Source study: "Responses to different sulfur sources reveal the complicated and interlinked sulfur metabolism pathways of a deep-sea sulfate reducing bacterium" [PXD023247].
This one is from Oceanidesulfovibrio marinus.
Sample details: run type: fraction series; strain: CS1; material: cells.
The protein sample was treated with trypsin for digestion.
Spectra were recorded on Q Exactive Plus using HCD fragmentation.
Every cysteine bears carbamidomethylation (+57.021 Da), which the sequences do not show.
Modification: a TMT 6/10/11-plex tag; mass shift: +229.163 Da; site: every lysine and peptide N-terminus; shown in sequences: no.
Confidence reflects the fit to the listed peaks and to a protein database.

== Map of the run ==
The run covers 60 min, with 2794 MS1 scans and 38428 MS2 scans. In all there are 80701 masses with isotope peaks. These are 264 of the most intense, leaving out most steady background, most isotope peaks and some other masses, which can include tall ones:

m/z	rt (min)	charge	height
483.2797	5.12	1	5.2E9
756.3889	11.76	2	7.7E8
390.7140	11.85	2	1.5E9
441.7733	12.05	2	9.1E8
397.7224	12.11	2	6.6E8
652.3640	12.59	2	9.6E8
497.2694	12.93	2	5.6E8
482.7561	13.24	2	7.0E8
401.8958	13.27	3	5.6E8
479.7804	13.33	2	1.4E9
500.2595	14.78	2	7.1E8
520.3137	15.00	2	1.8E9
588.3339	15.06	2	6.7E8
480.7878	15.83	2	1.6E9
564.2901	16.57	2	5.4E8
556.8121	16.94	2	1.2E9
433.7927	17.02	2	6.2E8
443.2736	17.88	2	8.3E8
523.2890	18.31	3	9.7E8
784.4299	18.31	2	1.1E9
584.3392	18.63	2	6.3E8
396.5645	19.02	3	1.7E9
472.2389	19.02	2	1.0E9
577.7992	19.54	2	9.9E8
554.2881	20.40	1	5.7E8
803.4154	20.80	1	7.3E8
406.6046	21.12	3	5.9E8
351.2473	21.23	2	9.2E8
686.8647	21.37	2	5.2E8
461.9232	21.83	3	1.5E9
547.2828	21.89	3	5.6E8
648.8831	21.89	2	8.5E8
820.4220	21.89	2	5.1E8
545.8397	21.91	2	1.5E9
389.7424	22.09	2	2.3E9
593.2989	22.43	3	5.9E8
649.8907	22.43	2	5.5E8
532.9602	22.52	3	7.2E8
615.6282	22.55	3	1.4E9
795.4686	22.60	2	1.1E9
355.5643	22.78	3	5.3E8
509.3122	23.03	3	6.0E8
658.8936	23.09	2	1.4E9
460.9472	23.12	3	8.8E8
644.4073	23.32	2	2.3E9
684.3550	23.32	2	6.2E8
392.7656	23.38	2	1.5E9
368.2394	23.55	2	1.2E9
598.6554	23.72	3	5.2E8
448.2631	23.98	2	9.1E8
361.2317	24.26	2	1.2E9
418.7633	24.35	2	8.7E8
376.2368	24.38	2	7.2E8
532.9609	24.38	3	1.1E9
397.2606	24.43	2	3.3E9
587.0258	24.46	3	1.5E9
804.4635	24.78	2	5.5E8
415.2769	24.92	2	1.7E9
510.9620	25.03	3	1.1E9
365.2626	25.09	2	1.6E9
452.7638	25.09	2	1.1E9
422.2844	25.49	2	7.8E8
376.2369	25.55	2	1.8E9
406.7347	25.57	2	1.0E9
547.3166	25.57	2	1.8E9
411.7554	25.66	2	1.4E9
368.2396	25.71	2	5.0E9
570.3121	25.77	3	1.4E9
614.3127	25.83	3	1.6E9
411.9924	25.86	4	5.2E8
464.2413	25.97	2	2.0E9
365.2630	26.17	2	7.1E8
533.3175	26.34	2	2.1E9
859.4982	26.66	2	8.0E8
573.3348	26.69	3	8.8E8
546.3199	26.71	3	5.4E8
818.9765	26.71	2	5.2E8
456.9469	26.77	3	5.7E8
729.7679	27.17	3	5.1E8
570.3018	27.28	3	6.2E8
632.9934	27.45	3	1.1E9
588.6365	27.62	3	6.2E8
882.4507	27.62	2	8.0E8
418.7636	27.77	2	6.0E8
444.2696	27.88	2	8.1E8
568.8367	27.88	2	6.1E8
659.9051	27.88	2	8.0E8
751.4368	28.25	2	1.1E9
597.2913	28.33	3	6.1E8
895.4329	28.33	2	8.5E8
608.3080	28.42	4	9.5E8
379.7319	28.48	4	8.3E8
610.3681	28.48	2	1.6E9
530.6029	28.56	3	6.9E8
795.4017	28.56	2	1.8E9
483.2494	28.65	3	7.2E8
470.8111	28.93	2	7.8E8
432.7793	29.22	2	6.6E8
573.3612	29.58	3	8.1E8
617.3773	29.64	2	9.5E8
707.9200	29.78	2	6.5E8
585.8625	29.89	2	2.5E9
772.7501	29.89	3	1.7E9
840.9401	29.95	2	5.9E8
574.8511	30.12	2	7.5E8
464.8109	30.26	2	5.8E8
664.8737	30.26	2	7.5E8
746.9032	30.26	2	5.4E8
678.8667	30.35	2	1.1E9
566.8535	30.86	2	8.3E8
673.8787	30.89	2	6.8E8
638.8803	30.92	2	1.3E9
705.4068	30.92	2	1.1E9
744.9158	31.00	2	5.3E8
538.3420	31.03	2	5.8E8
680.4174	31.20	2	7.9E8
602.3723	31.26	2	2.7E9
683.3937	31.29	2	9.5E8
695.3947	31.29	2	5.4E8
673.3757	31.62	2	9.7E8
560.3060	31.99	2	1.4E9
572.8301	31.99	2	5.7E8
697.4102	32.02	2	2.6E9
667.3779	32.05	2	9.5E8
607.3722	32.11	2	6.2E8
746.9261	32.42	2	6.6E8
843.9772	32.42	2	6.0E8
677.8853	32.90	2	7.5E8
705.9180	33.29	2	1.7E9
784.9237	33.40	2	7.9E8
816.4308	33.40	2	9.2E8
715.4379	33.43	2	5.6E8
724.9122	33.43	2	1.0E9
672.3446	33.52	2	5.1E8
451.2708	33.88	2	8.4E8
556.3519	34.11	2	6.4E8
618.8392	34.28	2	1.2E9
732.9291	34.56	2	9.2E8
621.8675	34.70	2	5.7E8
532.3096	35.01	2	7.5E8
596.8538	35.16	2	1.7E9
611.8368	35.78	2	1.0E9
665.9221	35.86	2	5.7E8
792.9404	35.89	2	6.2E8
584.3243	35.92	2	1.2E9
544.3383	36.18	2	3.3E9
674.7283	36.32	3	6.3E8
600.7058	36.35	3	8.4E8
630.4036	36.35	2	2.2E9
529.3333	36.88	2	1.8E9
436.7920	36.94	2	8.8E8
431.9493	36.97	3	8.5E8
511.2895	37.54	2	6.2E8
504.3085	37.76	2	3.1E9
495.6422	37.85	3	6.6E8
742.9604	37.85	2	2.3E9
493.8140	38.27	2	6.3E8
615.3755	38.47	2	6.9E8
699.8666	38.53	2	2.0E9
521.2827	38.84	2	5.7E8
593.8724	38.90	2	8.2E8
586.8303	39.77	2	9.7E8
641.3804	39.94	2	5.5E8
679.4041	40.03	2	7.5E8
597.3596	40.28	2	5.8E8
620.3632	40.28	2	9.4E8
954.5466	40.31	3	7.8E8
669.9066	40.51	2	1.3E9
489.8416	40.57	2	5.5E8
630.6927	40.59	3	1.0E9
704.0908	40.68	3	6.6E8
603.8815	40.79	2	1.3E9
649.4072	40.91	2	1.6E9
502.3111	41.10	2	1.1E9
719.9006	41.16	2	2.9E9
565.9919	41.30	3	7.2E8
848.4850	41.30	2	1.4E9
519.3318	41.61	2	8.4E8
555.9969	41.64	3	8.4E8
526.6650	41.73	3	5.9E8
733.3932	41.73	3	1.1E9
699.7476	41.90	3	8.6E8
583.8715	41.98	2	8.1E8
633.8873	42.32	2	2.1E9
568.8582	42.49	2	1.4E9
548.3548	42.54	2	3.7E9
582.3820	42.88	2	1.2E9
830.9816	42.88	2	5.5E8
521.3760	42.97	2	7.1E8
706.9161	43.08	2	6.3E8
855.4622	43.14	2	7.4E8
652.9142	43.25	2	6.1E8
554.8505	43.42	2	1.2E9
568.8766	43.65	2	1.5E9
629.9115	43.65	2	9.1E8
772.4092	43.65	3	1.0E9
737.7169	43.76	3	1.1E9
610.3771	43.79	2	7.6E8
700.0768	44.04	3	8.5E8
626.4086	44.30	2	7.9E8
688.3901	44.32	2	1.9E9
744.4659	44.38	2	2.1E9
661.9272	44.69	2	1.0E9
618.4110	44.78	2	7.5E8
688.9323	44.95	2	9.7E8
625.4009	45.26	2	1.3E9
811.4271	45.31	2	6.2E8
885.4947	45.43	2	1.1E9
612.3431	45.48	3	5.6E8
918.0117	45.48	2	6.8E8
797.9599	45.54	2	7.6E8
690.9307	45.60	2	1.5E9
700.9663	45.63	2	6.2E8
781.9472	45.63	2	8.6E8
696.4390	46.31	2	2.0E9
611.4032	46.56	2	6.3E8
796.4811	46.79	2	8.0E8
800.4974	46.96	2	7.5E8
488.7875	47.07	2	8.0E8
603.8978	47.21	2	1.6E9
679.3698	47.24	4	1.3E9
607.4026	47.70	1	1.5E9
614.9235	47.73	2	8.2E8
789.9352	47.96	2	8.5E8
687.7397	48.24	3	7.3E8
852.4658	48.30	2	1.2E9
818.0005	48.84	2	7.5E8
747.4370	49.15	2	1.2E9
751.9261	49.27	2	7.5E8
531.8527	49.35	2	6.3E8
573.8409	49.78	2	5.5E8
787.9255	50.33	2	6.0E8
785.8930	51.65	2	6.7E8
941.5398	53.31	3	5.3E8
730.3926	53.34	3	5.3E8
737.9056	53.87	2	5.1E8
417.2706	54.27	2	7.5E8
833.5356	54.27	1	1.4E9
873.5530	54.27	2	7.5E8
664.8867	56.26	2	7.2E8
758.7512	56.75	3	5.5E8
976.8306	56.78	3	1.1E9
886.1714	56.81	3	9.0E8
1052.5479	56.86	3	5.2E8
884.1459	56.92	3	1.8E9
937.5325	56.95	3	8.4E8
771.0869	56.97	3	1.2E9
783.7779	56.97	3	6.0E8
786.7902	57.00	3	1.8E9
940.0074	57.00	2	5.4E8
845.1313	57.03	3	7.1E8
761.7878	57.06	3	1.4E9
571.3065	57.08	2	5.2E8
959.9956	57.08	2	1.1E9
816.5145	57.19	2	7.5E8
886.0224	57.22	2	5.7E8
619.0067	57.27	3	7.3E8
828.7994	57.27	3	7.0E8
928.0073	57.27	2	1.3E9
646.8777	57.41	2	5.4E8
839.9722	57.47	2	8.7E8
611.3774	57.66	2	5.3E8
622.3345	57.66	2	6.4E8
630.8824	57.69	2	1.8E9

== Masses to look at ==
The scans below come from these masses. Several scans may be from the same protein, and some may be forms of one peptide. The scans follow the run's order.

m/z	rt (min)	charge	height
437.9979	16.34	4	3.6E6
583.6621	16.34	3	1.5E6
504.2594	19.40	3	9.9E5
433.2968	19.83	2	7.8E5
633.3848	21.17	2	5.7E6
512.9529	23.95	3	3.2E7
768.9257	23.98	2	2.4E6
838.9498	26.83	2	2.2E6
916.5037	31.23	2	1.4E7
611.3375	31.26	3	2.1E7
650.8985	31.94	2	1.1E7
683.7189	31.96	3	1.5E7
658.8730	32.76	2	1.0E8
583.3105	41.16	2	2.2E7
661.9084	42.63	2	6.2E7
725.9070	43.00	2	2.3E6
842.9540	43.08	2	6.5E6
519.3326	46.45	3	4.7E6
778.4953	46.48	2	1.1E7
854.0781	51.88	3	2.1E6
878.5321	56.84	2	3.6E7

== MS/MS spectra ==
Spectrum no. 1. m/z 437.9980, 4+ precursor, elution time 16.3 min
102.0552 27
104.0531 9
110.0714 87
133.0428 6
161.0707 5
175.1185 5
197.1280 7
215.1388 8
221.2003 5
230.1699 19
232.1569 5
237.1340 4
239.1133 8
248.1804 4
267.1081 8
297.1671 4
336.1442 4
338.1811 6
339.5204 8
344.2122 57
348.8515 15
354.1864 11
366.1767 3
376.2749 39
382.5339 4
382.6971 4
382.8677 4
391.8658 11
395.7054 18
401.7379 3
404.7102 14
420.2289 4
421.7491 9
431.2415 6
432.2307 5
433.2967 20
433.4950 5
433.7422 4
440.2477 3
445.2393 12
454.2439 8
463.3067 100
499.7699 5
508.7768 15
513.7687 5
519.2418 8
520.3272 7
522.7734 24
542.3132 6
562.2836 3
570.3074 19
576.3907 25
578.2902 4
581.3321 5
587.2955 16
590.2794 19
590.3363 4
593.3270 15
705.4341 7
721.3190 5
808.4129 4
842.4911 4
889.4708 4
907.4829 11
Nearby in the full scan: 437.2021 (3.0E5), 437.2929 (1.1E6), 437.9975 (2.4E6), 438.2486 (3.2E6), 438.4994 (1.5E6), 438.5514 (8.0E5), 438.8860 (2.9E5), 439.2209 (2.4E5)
Potential peptides:
* NPEHTVHELSK 99%
From: 4Fe-4S dicluster domain-containing protein (E8L03_08250, A0ABX6NH36)
What each peak is:
imm E: 102.0552
imm H: 110.0714
tag ion: 230.1699
y2(2+): 232.1569
int. VH: 237.1340
int. HT: 239.1133
int. EH: 267.1081
int. HTV: 338.1811
b1: 344.2122
b7(3+): 348.8515
b4(2+): 354.1864
int. VHE: 366.1767
y1: 376.2749
b8(3+): 391.8658
b5-H2O(2+): 395.7054
b5(2+): 404.7102
y5(2+): 421.7491
parent-H2O(4+): 433.4950
parent-NH3(4+): 433.7422
b6-H2O(2+): 445.2393
b6(2+): 454.2439
y2: 463.3067
b7-H2O(2+): 513.7687
b7(2+): 522.7734
a3: 542.3132
b3: 570.3074
y3: 576.3907
b8-H2O(2+): 578.2902
y8-H2O(2+): 581.3321
b8(2+): 587.2955
y8(2+): 590.3363
y4: 705.4341
b5: 808.4129
y5: 842.4911
b6-H2O: 889.4708
b6: 907.4829

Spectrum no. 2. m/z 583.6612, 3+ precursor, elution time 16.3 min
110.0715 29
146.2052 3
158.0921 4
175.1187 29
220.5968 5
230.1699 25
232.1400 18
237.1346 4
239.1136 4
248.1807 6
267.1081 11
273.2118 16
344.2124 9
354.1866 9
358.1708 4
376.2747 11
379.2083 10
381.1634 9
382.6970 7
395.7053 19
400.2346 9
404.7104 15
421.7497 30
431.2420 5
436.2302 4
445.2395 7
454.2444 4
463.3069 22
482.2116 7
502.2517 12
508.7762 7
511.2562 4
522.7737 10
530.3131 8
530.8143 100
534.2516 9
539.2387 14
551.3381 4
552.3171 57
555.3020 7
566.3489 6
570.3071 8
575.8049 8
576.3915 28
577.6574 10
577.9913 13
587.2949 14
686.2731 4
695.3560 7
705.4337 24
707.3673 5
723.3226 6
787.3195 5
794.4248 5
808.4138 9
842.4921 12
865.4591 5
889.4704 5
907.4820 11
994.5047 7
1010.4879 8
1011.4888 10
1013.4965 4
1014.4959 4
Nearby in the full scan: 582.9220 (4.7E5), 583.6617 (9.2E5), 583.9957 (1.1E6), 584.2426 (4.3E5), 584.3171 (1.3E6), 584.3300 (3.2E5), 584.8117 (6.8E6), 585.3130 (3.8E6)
Same neutral mass as scan 1, at another charge and at about the same time. Recurring here: scan 1's b7(2+), b8(2+), y1, y2, y3, y4, y5 and y5(2+).
Potential peptides:
* NPEHTVHELSK 99%
From: 4Fe-4S dicluster domain-containing protein (E8L03_08250, A0ABX6NH36)
What each peak is:
imm H: 110.0715
tag ion: 230.1699
b1: 344.2124
b4(2+): 354.1866
y1: 376.2747
b5-H2O(2+): 395.7053
b5(2+): 404.7104
y5(2+): 421.7497
b6-H2O(2+): 445.2395
b6(2+): 454.2444
y2: 463.3069
b7(2+): 522.7737
b3: 570.3071
y3: 576.3915
parent-H2O(3+): 577.6574
parent-H2O(3+) iso1: 577.9913
b8(2+): 587.2949
y4: 705.4337
b4: 707.3673
b5: 808.4138
y5: 842.4921
b6-H2O: 889.4704
b6: 907.4820

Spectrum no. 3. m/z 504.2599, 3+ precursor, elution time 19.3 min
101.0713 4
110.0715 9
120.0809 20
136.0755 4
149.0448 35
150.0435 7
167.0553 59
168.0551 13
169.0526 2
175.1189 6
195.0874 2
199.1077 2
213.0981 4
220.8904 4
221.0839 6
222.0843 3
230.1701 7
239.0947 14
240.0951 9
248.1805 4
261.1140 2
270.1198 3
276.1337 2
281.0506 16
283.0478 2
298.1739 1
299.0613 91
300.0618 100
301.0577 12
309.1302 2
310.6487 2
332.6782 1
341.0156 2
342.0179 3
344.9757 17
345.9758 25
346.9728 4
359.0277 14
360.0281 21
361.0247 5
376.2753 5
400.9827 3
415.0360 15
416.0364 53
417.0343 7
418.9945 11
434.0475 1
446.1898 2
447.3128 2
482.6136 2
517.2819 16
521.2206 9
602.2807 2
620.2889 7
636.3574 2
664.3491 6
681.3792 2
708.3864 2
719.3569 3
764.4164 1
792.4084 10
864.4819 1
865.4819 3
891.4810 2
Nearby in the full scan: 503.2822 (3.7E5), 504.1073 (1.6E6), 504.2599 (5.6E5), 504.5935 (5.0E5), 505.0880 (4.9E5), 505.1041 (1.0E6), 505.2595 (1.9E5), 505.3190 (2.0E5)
Potential peptides:
* TGEFQVVGGHGHG 90%
From: 4Fe-4S dicluster domain-containing protein (E8L03_08250, A0ABX6NH36)
What each peak is:
imm Q: 101.0713
imm H: 110.0715
imm F: 120.0809
y2-H2O: 195.0874
y2: 213.0981
tag ion: 230.1701
y6(2+): 261.1140
y3: 270.1198
y7(2+): 310.6487
b3: 517.2819
y6: 521.2206
y7: 620.2889
a4: 636.3574
b4: 664.3491
y8: 719.3569
a5: 764.4164
b5: 792.4084
b6: 891.4810

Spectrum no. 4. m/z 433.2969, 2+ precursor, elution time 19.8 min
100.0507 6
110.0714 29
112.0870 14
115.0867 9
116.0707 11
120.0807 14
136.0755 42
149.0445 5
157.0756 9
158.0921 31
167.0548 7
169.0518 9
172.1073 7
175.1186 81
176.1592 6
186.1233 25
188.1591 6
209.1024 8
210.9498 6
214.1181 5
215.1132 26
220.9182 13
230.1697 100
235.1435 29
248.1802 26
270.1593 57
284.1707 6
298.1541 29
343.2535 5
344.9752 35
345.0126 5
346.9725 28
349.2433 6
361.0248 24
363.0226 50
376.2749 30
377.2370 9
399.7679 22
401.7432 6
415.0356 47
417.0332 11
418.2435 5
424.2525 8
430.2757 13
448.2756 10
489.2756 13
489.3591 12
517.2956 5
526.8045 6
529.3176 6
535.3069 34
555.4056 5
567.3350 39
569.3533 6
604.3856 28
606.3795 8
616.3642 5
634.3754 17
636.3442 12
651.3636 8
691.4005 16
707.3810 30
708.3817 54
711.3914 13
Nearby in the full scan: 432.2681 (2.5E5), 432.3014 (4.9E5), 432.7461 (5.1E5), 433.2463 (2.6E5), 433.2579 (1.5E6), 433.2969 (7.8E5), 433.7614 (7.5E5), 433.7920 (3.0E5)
Potential peptides: no reliable match

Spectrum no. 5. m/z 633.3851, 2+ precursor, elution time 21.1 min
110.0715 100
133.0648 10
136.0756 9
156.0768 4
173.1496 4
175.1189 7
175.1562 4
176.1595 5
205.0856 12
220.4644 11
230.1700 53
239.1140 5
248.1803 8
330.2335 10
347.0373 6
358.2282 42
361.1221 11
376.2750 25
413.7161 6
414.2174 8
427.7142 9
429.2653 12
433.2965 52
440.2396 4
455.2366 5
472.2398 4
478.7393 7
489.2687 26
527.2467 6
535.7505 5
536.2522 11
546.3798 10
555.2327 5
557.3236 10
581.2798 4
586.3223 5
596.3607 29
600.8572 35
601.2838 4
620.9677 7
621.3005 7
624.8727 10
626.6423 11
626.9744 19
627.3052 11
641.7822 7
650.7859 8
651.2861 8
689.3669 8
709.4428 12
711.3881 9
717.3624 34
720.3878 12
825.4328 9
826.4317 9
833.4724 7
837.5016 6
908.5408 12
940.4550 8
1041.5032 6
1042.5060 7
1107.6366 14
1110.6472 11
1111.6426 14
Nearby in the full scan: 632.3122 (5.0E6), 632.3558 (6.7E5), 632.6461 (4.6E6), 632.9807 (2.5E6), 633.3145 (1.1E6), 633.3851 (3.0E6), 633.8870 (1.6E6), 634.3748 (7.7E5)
Potential peptides:
* QAQYIGK 99%
From: DUF615 domain-containing protein (E8L03_08415, A0ABX6NGR8)
What each peak is:
imm Y: 136.0756
tag ion: 230.1700
a1: 330.2335
b1: 358.2282
y1: 376.2750
b2: 429.2653
y2: 433.2965
y3: 546.3798
b3: 557.3236
parent-NH3(2+): 624.8727
y4: 709.4428
b4: 720.3878
b5: 833.4724
y5: 837.5016
y6: 908.5408

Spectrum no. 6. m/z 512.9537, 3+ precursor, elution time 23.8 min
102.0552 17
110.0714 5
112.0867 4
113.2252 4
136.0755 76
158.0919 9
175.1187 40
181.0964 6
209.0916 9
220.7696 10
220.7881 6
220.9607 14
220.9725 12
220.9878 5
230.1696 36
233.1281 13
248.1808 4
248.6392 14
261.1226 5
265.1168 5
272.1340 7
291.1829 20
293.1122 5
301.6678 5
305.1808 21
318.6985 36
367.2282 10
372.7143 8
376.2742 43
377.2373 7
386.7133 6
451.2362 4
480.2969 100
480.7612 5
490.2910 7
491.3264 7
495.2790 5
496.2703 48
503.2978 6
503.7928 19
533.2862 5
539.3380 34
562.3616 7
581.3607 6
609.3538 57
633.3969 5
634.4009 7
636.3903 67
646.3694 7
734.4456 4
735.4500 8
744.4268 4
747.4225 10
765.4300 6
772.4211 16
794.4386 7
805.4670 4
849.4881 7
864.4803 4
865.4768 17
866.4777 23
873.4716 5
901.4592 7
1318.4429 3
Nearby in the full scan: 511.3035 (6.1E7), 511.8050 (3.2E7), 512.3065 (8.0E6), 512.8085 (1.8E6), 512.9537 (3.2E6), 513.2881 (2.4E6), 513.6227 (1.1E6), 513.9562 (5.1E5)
Potential peptides:
* HELYEPYK 99%
From: DNA polymerase I (E8L03_15100, A0ABX6NIY4)
What each peak is:
imm E: 102.0552
imm H: 110.0714
imm Y: 136.0755
tag ion: 230.1696
int. PY-CO: 233.1281
b2(2+): 248.6392
int. PY: 261.1226
int. YE-CO: 265.1168
int. YE: 293.1122
b3(2+): 305.1808
y3(2+): 318.6985
b1: 367.2282
y1: 376.2742
b4(2+): 386.7133
b5(2+): 451.2362
b2: 496.2703
y2: 539.3380
a3: 581.3607
b3: 609.3538
y3: 636.3903
a4: 744.4268
y4-H2O: 747.4225
y4: 765.4300
b4: 772.4211
b5: 901.4592

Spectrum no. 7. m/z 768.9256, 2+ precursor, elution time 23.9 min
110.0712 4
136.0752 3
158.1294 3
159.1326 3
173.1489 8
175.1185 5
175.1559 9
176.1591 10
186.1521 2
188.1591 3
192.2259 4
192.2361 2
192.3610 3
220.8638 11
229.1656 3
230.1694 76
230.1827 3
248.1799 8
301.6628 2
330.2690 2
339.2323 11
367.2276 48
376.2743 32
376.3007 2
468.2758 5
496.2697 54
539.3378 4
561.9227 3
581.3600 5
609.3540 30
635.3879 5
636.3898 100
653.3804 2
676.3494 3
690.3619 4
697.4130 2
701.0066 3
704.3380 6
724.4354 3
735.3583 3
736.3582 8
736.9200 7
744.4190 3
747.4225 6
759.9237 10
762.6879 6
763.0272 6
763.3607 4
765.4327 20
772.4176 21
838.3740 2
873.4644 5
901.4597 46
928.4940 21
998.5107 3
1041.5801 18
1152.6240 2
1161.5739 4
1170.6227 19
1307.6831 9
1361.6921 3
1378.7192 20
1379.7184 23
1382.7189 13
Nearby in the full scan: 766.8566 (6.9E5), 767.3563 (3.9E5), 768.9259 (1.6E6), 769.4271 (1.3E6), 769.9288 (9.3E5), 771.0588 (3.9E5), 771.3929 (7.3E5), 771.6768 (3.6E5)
The same neutral mass as scan 6, at another charge and at about the same time. The peaks in common include scan 6's b2, b3, b4, b5, y1, y2, y3 and y4.
Potential peptides:
* HELYEPYK 99%
From: DNA polymerase I (E8L03_15100, A0ABX6NIY4)
What each peak is:
imm H: 110.0712
imm Y: 136.0752
tag ion: 230.1694
a1: 339.2323
b1: 367.2276
y1: 376.2743
a2: 468.2758
b2: 496.2697
y2: 539.3378
a3: 581.3600
b3: 609.3540
y3: 636.3898
a4: 744.4190
y4-H2O: 747.4225
parent-H2O(2+): 759.9237
y4: 765.4327
b4: 772.4176
a5: 873.4644
b5: 901.4597
y5: 928.4940
b6: 998.5107
y6: 1041.5801
b7: 1161.5739
y7: 1170.6227

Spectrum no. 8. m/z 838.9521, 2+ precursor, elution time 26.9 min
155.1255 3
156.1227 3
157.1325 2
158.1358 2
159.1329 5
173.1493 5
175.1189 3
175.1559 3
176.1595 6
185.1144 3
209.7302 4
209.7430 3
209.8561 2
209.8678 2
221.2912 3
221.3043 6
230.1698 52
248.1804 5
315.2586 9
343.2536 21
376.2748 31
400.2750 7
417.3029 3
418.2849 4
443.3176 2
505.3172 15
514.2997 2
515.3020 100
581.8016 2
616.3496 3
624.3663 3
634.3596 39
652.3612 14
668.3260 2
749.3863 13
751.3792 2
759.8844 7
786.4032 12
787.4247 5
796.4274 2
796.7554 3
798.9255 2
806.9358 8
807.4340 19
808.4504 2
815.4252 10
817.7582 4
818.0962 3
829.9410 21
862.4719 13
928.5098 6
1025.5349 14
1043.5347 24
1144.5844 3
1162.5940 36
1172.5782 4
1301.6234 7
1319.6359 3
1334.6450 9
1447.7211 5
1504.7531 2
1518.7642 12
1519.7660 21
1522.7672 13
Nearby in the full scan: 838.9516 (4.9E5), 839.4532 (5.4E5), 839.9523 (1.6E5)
Potential peptides:
* LGDHYLDEEK 99%
From: 4Fe-4S dicluster domain-containing protein (E8L03_08250, A0ABX6NH36)
What each peak is:
tag ion: 230.1698
a1: 315.2586
b1: 343.2536
y1: 376.2748
b2: 400.2750
y2: 505.3172
b3: 515.3020
y7(2+): 581.8016
y3-H2O: 616.3496
a4: 624.3663
y3: 634.3596
b4: 652.3612
y4: 749.3863
a5: 787.4247
b5: 815.4252
parent-H2O(2+): 829.9410
y5: 862.4719
b6: 928.5098
y6: 1025.5349
b7: 1043.5347
y7-H2O: 1144.5844
y7: 1162.5940
b8: 1172.5782
b9: 1301.6234
y9: 1334.6450

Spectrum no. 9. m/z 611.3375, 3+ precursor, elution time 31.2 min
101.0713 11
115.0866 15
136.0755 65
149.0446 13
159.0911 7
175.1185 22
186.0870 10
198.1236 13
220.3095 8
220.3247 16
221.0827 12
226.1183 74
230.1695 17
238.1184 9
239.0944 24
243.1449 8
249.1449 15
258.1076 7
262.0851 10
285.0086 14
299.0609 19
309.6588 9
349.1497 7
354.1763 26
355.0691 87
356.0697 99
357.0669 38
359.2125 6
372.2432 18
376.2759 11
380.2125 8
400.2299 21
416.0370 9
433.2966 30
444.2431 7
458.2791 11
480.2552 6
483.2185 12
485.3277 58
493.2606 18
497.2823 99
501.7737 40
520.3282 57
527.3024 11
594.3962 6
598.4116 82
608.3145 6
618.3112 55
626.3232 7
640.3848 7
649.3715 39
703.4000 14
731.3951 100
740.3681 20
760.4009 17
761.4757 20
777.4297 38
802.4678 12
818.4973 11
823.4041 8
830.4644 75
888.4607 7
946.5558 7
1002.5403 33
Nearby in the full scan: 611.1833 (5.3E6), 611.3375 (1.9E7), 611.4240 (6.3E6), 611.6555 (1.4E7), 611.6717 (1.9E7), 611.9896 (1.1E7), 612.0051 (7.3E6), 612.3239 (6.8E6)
Potential peptides:
* EVCLVPQQESGK 99%
From: DNA polymerase I (E8L03_15100, A0ABX6NIY4)
What each peak is:
imm Q: 101.0713
tag ion: 230.1695
int. PQQ: 354.1763
b1: 359.2125
y1: 376.2759
y5-H2O(2+): 380.2125
y2: 433.2966
y6-H2O(2+): 444.2431
b2: 458.2791
int. PQQE: 483.2185
y7-NH3(2+): 493.2606
y7(2+): 501.7737
y3: 520.3282
b3: 618.3112
y4: 649.3715
a4: 703.4000
b4: 731.3951
y5-NH3: 760.4009
y5: 777.4297
a5: 802.4678
b5: 830.4644
y6-NH3: 888.4607
y7: 1002.5403
Further peaks fit a co-eluting peptide: AALIYGQM[Oxidation]NEPPGAR (3+), giving y1 175.1185, b2 372.2432, y4 400.2299, b3 485.3277, y5 497.2823, b4 598.4116, y6 626.3232, y7 740.3681, b5 761.4757, b6 818.4973, b7 946.5558

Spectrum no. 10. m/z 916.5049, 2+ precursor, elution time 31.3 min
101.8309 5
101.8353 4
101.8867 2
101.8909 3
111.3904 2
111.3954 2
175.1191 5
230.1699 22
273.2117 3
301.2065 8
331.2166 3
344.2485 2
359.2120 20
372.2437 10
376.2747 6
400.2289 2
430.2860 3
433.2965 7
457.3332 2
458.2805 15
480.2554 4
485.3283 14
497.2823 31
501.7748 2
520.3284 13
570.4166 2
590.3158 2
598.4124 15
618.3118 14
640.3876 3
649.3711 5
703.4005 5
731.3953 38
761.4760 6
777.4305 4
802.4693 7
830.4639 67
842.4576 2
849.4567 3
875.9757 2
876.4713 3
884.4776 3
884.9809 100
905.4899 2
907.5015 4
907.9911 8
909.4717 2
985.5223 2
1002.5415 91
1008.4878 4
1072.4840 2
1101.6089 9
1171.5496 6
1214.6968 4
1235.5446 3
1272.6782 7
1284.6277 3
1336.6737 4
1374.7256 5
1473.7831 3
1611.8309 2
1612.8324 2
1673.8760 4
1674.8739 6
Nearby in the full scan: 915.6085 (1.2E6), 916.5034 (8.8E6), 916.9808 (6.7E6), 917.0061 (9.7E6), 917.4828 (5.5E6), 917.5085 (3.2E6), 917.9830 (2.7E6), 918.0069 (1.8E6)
Same neutral mass as scan 9, at another charge and at about the same time. The peaks in common include scan 9's b5, y1, y2, y3, y4, y5, y7 and y7(2+).
Potential peptides:
* EVCLVPQQESGK 99%
From: DNA polymerase I (E8L03_15100, A0ABX6NIY4)
What each peak is:
tag ion: 230.1699
a1: 331.2166
b1: 359.2120
y1: 376.2747
a2: 430.2860
y2: 433.2965
b2: 458.2805
y7(2+): 501.7748
y3: 520.3284
a3: 590.3158
b3: 618.3118
y4: 649.3711
a4: 703.4005
b4: 731.3953
y5: 777.4305
a5: 802.4693
b5: 830.4639
y6: 905.4899
parent-H2O(2+): 907.5015
parent-NH3(2+): 907.9911
y7-NH3: 985.5223
y7: 1002.5415
y8: 1101.6089
y9: 1214.6968
y10: 1374.7256
y11: 1473.7831
Further peaks fit a co-eluting peptide: AALIYGQM[Oxidation]NEPPGAR (2+), giving y1 175.1191, b2 372.2437, y4 400.2289, b3 485.3283, y5 497.2823, b4 598.4124, b5 761.4760, y10 1072.4840, y11 1235.5446, b10 1336.6737

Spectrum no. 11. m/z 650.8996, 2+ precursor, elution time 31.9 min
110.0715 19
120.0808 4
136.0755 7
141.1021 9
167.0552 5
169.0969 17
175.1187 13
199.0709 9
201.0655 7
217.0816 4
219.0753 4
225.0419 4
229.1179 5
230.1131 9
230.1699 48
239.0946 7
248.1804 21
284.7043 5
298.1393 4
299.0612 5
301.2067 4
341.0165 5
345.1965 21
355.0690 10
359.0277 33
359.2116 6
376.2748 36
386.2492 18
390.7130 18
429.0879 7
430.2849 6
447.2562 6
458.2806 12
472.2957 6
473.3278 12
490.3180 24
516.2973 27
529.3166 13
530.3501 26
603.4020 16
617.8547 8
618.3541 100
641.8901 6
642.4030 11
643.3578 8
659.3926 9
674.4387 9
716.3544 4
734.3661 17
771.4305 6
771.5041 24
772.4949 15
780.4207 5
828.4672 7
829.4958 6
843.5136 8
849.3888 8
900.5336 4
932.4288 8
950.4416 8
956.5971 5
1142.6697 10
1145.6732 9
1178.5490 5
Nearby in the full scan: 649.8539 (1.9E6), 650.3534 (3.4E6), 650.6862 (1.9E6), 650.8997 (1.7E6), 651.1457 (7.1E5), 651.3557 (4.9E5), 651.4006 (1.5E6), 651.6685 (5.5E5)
Potential peptides:
* DIALEGPK 99%
From: DUF615 domain-containing protein (E8L03_08415, A0ABX6NGR8)
What each peak is:
tag ion: 230.1699
b1: 345.1965
y1: 376.2748
a2: 430.2849
b2: 458.2806
y2: 473.3278
b3: 529.3166
y3: 530.3501
parent-H2O(2+): 641.8901
b4: 642.4030
y4: 659.3926
b6: 828.4672
y6: 843.5136
y7: 956.5971

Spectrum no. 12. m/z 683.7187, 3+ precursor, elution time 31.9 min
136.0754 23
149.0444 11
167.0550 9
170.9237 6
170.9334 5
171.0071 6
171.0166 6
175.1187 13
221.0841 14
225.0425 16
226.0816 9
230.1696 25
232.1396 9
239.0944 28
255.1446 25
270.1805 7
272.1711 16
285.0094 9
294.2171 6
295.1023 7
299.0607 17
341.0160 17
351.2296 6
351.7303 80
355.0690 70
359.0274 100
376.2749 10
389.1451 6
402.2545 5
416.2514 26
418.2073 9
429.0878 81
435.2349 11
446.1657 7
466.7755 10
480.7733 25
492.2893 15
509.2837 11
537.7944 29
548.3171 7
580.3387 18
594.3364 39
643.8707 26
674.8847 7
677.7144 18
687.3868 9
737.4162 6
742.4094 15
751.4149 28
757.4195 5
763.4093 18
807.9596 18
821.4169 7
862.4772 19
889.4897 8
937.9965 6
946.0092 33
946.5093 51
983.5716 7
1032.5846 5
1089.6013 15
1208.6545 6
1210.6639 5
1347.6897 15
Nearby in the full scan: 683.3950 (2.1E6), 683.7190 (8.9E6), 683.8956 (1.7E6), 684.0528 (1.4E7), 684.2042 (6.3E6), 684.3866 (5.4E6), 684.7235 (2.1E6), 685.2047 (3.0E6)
Potential peptides:
* KDEEGGIVSQIYPR 99%
From: 4Fe-4S dicluster domain-containing protein (E8L03_08250, A0ABX6NH36)
What each peak is:
imm Y: 136.0754
y1: 175.1187
tag ion: 230.1696
y2-NH3: 255.1446
int. GIV: 270.1805
y2: 272.1711
b1(2+): 294.2171
b2(2+): 351.7303
b3(2+): 416.2514
y3-NH3: 418.2073
y3: 435.2349
b4(2+): 480.7733
b5(2+): 509.2837
b6(2+): 537.7944
y4: 548.3171
b7(2+): 594.3364
b8(2+): 643.8707
parent-H2O(3+): 677.7144
b9(2+): 687.3868
b10-H2O(2+): 742.4094
b10(2+): 751.4149
y6: 763.4093
b11(2+): 807.9596
y7: 862.4772
b12(2+): 889.4897
y9: 1032.5846
y10: 1089.6013
y12: 1347.6897

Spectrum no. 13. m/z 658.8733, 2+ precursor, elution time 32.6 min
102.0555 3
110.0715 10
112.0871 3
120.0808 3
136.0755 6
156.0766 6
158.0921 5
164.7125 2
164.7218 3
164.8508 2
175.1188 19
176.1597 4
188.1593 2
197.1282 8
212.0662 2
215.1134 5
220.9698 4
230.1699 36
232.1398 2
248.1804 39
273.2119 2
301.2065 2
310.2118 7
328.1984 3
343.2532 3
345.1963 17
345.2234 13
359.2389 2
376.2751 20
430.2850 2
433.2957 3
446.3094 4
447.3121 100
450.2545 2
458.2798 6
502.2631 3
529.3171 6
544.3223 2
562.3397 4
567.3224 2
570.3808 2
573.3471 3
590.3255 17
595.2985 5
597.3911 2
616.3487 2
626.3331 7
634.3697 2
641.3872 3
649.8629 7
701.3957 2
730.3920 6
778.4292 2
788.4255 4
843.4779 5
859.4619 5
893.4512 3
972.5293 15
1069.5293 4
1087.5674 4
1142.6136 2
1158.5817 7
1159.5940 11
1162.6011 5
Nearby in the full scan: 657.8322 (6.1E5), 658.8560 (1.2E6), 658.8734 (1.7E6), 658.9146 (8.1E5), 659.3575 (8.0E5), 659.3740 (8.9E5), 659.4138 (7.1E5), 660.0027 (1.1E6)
Potential peptides:
* DLASGGLELGR 99%
From: DNA polymerase I (E8L03_15100, A0ABX6NIY4)
What each peak is:
imm E: 102.0555
imm R-NH3: 112.0871
y1-NH3: 158.0921
y1: 175.1188
y2-NH3: 215.1134
tag ion: 230.1699
y2: 232.1398
y3-NH3: 328.1984
b1: 345.1963
y3: 345.2234
a2: 430.2850
b2: 458.2798
b3: 529.3171
b4: 616.3487
parent-H2O(2+): 649.8629
y7: 701.3957
b6: 730.3920
y8: 788.4255
b7: 843.4779
y9: 859.4619
b10: 1142.6136

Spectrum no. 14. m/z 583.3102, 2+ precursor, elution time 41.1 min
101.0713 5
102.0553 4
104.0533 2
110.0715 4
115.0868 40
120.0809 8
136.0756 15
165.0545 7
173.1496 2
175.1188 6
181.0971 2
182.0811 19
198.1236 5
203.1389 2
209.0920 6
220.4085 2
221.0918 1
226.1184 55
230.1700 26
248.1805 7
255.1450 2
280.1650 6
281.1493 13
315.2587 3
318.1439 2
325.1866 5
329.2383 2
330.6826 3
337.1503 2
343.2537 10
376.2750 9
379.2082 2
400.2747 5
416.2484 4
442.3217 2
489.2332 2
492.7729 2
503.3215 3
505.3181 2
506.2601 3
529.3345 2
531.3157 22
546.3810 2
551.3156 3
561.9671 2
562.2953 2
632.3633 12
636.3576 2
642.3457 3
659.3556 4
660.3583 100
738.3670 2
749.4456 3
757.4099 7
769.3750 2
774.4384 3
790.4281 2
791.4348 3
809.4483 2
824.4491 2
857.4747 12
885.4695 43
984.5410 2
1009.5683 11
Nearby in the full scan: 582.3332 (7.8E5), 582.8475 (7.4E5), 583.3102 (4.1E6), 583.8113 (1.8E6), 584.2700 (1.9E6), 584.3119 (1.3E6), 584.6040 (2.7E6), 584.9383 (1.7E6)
Potential peptides:
* LGMEPQVY 99%
From: 4Fe-4S dicluster domain-containing protein (E8L03_08250, A0ABX6NH36)
What each peak is:
imm Q: 101.0713
imm E: 102.0553
imm M: 104.0533
imm Y: 136.0756
y1: 182.0811
int. PQ-CO: 198.1236
int. PQ: 226.1184
tag ion: 230.1700
y2: 281.1493
a1: 315.2587
int. PQV: 325.1866
b1: 343.2537
b2: 400.2747
y4-NH3: 489.2332
a3: 503.3215
y4: 506.2601
b3: 531.3157
a4: 632.3633
b4-H2O: 642.3457
b4: 660.3583
b5: 757.4099
a6: 857.4747
b6: 885.4695
b7: 984.5410

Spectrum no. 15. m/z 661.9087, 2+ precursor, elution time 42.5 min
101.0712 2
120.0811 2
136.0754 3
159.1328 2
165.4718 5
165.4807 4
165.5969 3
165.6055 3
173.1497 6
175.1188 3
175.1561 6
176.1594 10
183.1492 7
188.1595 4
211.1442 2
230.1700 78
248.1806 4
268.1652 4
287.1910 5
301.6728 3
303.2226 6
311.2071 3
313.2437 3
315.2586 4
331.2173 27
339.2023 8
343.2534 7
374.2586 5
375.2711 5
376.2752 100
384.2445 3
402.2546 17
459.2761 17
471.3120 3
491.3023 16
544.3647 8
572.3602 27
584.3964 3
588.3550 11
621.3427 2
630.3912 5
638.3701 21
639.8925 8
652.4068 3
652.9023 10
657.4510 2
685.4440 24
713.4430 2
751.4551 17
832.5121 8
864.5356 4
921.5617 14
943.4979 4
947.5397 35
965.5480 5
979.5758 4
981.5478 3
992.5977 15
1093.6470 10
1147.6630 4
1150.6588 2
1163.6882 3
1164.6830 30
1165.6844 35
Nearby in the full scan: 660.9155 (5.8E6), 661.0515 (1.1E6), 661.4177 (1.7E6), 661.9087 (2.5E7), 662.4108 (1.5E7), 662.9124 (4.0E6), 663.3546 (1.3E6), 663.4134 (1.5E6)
Potential peptides:
* TAGLLFDK 99%
From: DNA polymerase I (E8L03_15100, A0ABX6NIY4)
What each peak is:
imm F: 120.0811
tag ion: 230.1700
a1: 303.2226
b1: 331.2173
a2: 374.2586
y1: 376.2752
b2-H2O: 384.2445
b2: 402.2546
b3: 459.2761
y2: 491.3023
a4: 544.3647
b4: 572.3602
y3-NH3: 621.3427
y3: 638.3701
parent-H2O(2+): 652.9023
a5: 657.4510
b5: 685.4440
y4: 751.4551
b6: 832.5121
y5: 864.5356
y6: 921.5617
b7: 947.5397
y7: 992.5977

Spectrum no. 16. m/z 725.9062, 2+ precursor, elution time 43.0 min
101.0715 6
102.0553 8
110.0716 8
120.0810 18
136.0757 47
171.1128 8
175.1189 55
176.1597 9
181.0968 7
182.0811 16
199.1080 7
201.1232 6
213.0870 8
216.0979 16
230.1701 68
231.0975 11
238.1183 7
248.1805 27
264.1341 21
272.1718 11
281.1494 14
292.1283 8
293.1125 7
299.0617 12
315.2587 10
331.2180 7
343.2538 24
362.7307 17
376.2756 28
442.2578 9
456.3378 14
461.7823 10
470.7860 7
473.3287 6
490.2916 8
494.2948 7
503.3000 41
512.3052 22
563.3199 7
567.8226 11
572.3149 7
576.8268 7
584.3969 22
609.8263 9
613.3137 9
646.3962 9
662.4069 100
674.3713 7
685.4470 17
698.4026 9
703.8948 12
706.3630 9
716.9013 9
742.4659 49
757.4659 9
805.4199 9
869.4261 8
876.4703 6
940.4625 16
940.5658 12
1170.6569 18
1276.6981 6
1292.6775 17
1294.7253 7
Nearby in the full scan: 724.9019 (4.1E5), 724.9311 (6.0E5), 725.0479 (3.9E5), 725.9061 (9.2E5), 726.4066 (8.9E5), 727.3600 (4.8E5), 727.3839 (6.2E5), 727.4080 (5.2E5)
Potential peptides:
* TTLTPLSAFDR 90%
From: Hsp20/alpha crystallin family protein (DQK91_15700, A0A6P1ZHT2)
What each peak is:
imm F: 120.0810
y1: 175.1189
tag ion: 230.1701
b1: 331.2180
b4: 646.3962
parent-H2O(2+): 716.9013
y7: 805.4199
b10: 1276.6981

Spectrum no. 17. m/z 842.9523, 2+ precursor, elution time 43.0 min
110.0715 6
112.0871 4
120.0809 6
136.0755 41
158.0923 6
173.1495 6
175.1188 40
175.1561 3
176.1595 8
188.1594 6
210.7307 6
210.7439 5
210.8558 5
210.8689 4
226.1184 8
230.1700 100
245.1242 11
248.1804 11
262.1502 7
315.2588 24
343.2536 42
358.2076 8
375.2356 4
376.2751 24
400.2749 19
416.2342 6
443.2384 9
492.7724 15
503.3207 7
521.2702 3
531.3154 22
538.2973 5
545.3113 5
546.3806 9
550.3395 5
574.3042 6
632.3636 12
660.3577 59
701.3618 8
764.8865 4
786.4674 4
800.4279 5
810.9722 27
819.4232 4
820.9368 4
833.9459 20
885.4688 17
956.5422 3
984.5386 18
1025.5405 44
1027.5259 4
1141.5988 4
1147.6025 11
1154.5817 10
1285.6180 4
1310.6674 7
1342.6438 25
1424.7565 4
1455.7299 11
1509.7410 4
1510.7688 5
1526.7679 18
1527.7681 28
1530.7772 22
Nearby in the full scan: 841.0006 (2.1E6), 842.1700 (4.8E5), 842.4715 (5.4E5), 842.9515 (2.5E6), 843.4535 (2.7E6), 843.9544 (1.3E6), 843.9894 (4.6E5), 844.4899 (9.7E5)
Against scan 14, this peptide measures about 519.28 Da heavier. Shared peaks include scan 14's b1, b2, b3, b4, b6 and b7. Moved by the same mass: that scan's y1 to 701.3618 (y5 here), y2 to 800.4279 (y6 here), y4 to 1025.5405 (y8 here).
Potential peptides:
* LGMEPQVYYLSR 99%
From: 4Fe-4S dicluster domain-containing protein (E8L03_08250, A0ABX6NH36)
What each peak is:
imm R-NH3: 112.0871
imm Y: 136.0755
y1-NH3: 158.0923
y1: 175.1188
int. PQ: 226.1184
tag ion: 230.1700
y2-NH3: 245.1242
y2: 262.1502
a1: 315.2588
b1: 343.2536
y3-NH3: 358.2076
y3: 375.2356
b2: 400.2749
a3: 503.3207
y4-NH3: 521.2702
b3: 531.3154
y4: 538.2973
a4: 632.3636
b4: 660.3577
y5: 701.3618
y6: 800.4279
parent-H2O(2+): 833.9459
b6: 885.4688
a7: 956.5422
b7: 984.5386
y8: 1025.5405
b8: 1147.6025
y9: 1154.5817
y10: 1285.6180
b9: 1310.6674
y11: 1342.6438
b11: 1510.7688

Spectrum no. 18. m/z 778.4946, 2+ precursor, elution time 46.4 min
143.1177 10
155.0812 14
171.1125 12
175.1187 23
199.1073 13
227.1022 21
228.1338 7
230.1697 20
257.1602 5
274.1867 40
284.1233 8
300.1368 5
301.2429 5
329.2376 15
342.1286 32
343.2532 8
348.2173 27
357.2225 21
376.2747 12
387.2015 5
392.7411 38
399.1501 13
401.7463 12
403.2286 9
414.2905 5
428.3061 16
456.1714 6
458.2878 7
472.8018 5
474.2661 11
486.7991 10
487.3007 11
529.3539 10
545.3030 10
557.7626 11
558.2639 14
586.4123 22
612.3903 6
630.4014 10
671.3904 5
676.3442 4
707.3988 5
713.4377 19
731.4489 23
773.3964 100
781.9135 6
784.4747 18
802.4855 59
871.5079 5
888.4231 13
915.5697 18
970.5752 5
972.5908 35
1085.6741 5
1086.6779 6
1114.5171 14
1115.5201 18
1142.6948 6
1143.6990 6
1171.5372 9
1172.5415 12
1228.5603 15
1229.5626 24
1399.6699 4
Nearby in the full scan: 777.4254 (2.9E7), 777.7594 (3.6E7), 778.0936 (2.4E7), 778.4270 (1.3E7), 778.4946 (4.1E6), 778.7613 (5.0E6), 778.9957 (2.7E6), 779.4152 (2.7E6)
Potential peptides:
* LAQELSVPLK 90%
From: DNA polymerase I (E8L03_15100, A0ABX6NIY4)
What each peak is:
tag ion: 230.1697
b1: 343.2532
y1: 376.2747
b2: 414.2905
y3: 586.4123
b4: 671.3904
b5: 784.4747
b6: 871.5079
b7: 970.5752
y8: 1142.6948
y8 iso1: 1143.6990

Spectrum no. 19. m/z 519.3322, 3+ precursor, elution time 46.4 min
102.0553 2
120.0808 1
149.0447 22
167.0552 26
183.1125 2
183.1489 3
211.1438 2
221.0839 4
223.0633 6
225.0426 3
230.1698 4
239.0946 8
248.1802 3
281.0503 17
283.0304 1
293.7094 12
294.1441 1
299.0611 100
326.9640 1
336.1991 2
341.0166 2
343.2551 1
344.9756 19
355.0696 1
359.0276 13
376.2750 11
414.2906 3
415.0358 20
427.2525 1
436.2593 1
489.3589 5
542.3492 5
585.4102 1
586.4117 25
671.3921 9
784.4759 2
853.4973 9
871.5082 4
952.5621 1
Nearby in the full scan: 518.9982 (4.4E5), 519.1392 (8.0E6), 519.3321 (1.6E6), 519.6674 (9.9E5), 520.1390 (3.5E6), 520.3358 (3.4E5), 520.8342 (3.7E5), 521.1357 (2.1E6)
The same neutral mass as scan 18, in a different charge state and at about the same time. Recurring here: that scan's b1, b2, b4, b5, b6, y1 and y3.
Potential peptides:
* LAQELSVPLK 99%
From: DNA polymerase I (E8L03_15100, A0ABX6NIY4)
What each peak is:
imm E: 102.0553
tag ion: 230.1698
y3(2+): 293.7094
b1: 343.2551
y1: 376.2750
b2: 414.2906
y2: 489.3589
b3: 542.3492
y3: 586.4117
b4: 671.3921
b5: 784.4759
b6-H2O: 853.4973
b6: 871.5082
b7-H2O: 952.5621

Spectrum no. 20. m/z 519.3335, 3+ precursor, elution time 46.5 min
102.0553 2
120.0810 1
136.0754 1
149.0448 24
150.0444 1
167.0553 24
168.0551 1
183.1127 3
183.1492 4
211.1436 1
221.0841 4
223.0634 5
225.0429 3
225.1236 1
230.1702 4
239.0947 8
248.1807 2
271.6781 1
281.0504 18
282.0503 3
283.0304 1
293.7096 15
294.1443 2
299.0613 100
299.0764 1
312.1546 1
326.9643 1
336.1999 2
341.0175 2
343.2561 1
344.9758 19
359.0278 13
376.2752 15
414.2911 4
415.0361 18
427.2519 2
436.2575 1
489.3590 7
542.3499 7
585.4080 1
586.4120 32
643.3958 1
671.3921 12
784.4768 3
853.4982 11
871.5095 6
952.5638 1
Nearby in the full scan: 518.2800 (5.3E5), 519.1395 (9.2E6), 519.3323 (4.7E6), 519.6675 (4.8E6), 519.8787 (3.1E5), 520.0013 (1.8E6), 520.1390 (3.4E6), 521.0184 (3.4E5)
The same precursor as scan 19 and at about the same time. Recurring here: that scan's b3, b4, b5, b6, y1, y2, y3 and y3(2+).
Potential peptides:
* LAQELSVPLK 99%
From: DNA polymerase I (E8L03_15100, A0ABX6NIY4)
What each peak is:
imm E: 102.0553
tag ion: 230.1702
y3(2+): 293.7096
b1: 343.2561
y1: 376.2752
b2: 414.2911
y2: 489.3590
b3: 542.3499
y3: 586.4120
a4: 643.3958
b4: 671.3921
b5: 784.4768
b6-H2O: 853.4982
b6: 871.5095
b7-H2O: 952.5638

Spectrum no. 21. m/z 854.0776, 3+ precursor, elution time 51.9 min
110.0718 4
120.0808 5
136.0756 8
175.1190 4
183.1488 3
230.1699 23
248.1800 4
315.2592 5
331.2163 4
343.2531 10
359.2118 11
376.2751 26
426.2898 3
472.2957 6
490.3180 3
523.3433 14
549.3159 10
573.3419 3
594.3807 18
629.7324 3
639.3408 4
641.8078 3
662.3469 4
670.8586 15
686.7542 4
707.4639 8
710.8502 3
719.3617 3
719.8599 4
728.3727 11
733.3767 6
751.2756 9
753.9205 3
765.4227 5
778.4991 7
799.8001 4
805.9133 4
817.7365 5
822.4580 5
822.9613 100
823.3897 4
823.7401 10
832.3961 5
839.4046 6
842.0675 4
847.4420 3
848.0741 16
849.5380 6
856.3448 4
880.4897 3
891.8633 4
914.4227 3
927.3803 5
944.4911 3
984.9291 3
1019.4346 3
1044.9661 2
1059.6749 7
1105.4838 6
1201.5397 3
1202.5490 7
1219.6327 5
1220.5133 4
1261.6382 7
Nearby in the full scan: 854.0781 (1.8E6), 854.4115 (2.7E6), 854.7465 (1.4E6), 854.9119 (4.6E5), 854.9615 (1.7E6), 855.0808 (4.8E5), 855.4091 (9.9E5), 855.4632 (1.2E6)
Potential peptides: no reliable match

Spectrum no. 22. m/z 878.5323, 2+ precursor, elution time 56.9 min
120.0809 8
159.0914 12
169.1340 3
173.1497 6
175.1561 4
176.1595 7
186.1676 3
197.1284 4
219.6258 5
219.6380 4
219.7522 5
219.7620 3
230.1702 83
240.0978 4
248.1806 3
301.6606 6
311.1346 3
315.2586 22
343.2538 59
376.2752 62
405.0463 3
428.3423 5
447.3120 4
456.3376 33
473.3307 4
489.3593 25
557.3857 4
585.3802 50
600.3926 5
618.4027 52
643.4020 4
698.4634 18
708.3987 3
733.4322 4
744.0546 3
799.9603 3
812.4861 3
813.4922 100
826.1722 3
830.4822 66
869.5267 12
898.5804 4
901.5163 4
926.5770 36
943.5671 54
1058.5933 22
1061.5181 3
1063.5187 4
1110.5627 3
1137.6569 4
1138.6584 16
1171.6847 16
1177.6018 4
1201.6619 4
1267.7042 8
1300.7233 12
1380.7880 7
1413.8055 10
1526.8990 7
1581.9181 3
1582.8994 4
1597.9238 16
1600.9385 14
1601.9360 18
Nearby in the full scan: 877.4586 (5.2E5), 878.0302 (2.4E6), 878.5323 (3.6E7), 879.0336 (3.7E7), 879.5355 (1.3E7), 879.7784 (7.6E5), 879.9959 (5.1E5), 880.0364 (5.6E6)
Potential peptides:
* LLELDLPDELK 99%
From: DUF615 domain-containing protein (E8L03_08415, A0ABX6NGR8)
What each peak is:
tag ion: 230.1702
a1: 315.2586
b1: 343.2538
y1: 376.2752
a2: 428.3423
b2: 456.3376
y2: 489.3593
a3: 557.3857
b3: 585.3802
y3-H2O: 600.3926
y3: 618.4027
b4: 698.4634
y4: 733.4322
b5: 813.4922
y5: 830.4822
parent-H2O(2+): 869.5267
a6: 898.5804
b6: 926.5770
y6: 943.5671
y7: 1058.5933
b8: 1138.6584
y8: 1171.6847
b9: 1267.7042
y9: 1300.7233
b10: 1380.7880
y10: 1413.8055

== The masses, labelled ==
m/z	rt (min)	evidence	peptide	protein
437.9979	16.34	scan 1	NPEHTVHELSK	4Fe-4S dicluster domain-containing protein (A0ABX6NH36)
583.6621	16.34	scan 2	NPEHTVHELSK	4Fe-4S dicluster domain-containing protein (A0ABX6NH36)
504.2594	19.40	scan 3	TGEFQVVGGHGHG	4Fe-4S dicluster domain-containing protein (A0ABX6NH36)
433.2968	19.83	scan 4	unknown	-
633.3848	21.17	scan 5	QAQYIGK	DUF615 domain-containing protein (A0ABX6NGR8)
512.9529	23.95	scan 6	HELYEPYK	DNA polymerase I (A0ABX6NIY4)
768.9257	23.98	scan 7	HELYEPYK	DNA polymerase I (A0ABX6NIY4)
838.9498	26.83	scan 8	LGDHYLDEEK	4Fe-4S dicluster domain-containing protein (A0ABX6NH36)
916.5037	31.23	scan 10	EVCLVPQQESGK	DNA polymerase I (A0ABX6NIY4)
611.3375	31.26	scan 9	EVCLVPQQESGK	DNA polymerase I (A0ABX6NIY4)
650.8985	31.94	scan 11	DIALEGPK	DUF615 domain-containing protein (A0ABX6NGR8)
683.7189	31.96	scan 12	KDEEGGIVSQIYPR	4Fe-4S dicluster domain-containing protein (A0ABX6NH36)
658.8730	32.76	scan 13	DLASGGLELGR	DNA polymerase I (A0ABX6NIY4)
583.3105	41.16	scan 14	LGMEPQVY	4Fe-4S dicluster domain-containing protein (A0ABX6NH36)
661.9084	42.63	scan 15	TAGLLFDK	DNA polymerase I (A0ABX6NIY4)
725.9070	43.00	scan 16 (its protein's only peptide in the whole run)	TTLTPLSAFDR	Hsp20/alpha crystallin family protein (A0A6P1ZHT2) (rests on one peptide)
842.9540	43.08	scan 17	LGMEPQVYYLSR	4Fe-4S dicluster domain-containing protein (A0ABX6NH36)
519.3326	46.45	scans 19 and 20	LAQELSVPLK	DNA polymerase I (A0ABX6NIY4)
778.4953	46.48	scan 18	LAQELSVPLK	DNA polymerase I (A0ABX6NIY4)
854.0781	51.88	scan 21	unknown	-
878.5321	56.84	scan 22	LLELDLPDELK	DUF615 domain-containing protein (A0ABX6NGR8)

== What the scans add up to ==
- Scans 1, 2, 3, 8, 12, 14 and 17: 6 peptides of 4Fe-4S dicluster domain-containing protein (E8L03_08250, A0ABX6NH36). These scans cover residues 94-107, 204-214, 225-236 and 243-265 of its 265 residues.
- Scans 5, 11 and 22: 3 peptides of DUF615 domain-containing protein (E8L03_08415, A0ABX6NGR8). These scans cover residues 49-59, 77-83 and 176-183 of its 187 residues.
- Scans 6, 7, 9, 10, 13, 15, 18, 19 and 20: 5 peptides of DNA polymerase I (E8L03_15100, A0ABX6NIY4). These scans cover residues 76-83, 336-347, 438-448, 674-681 and 710-719 of its 871 residues.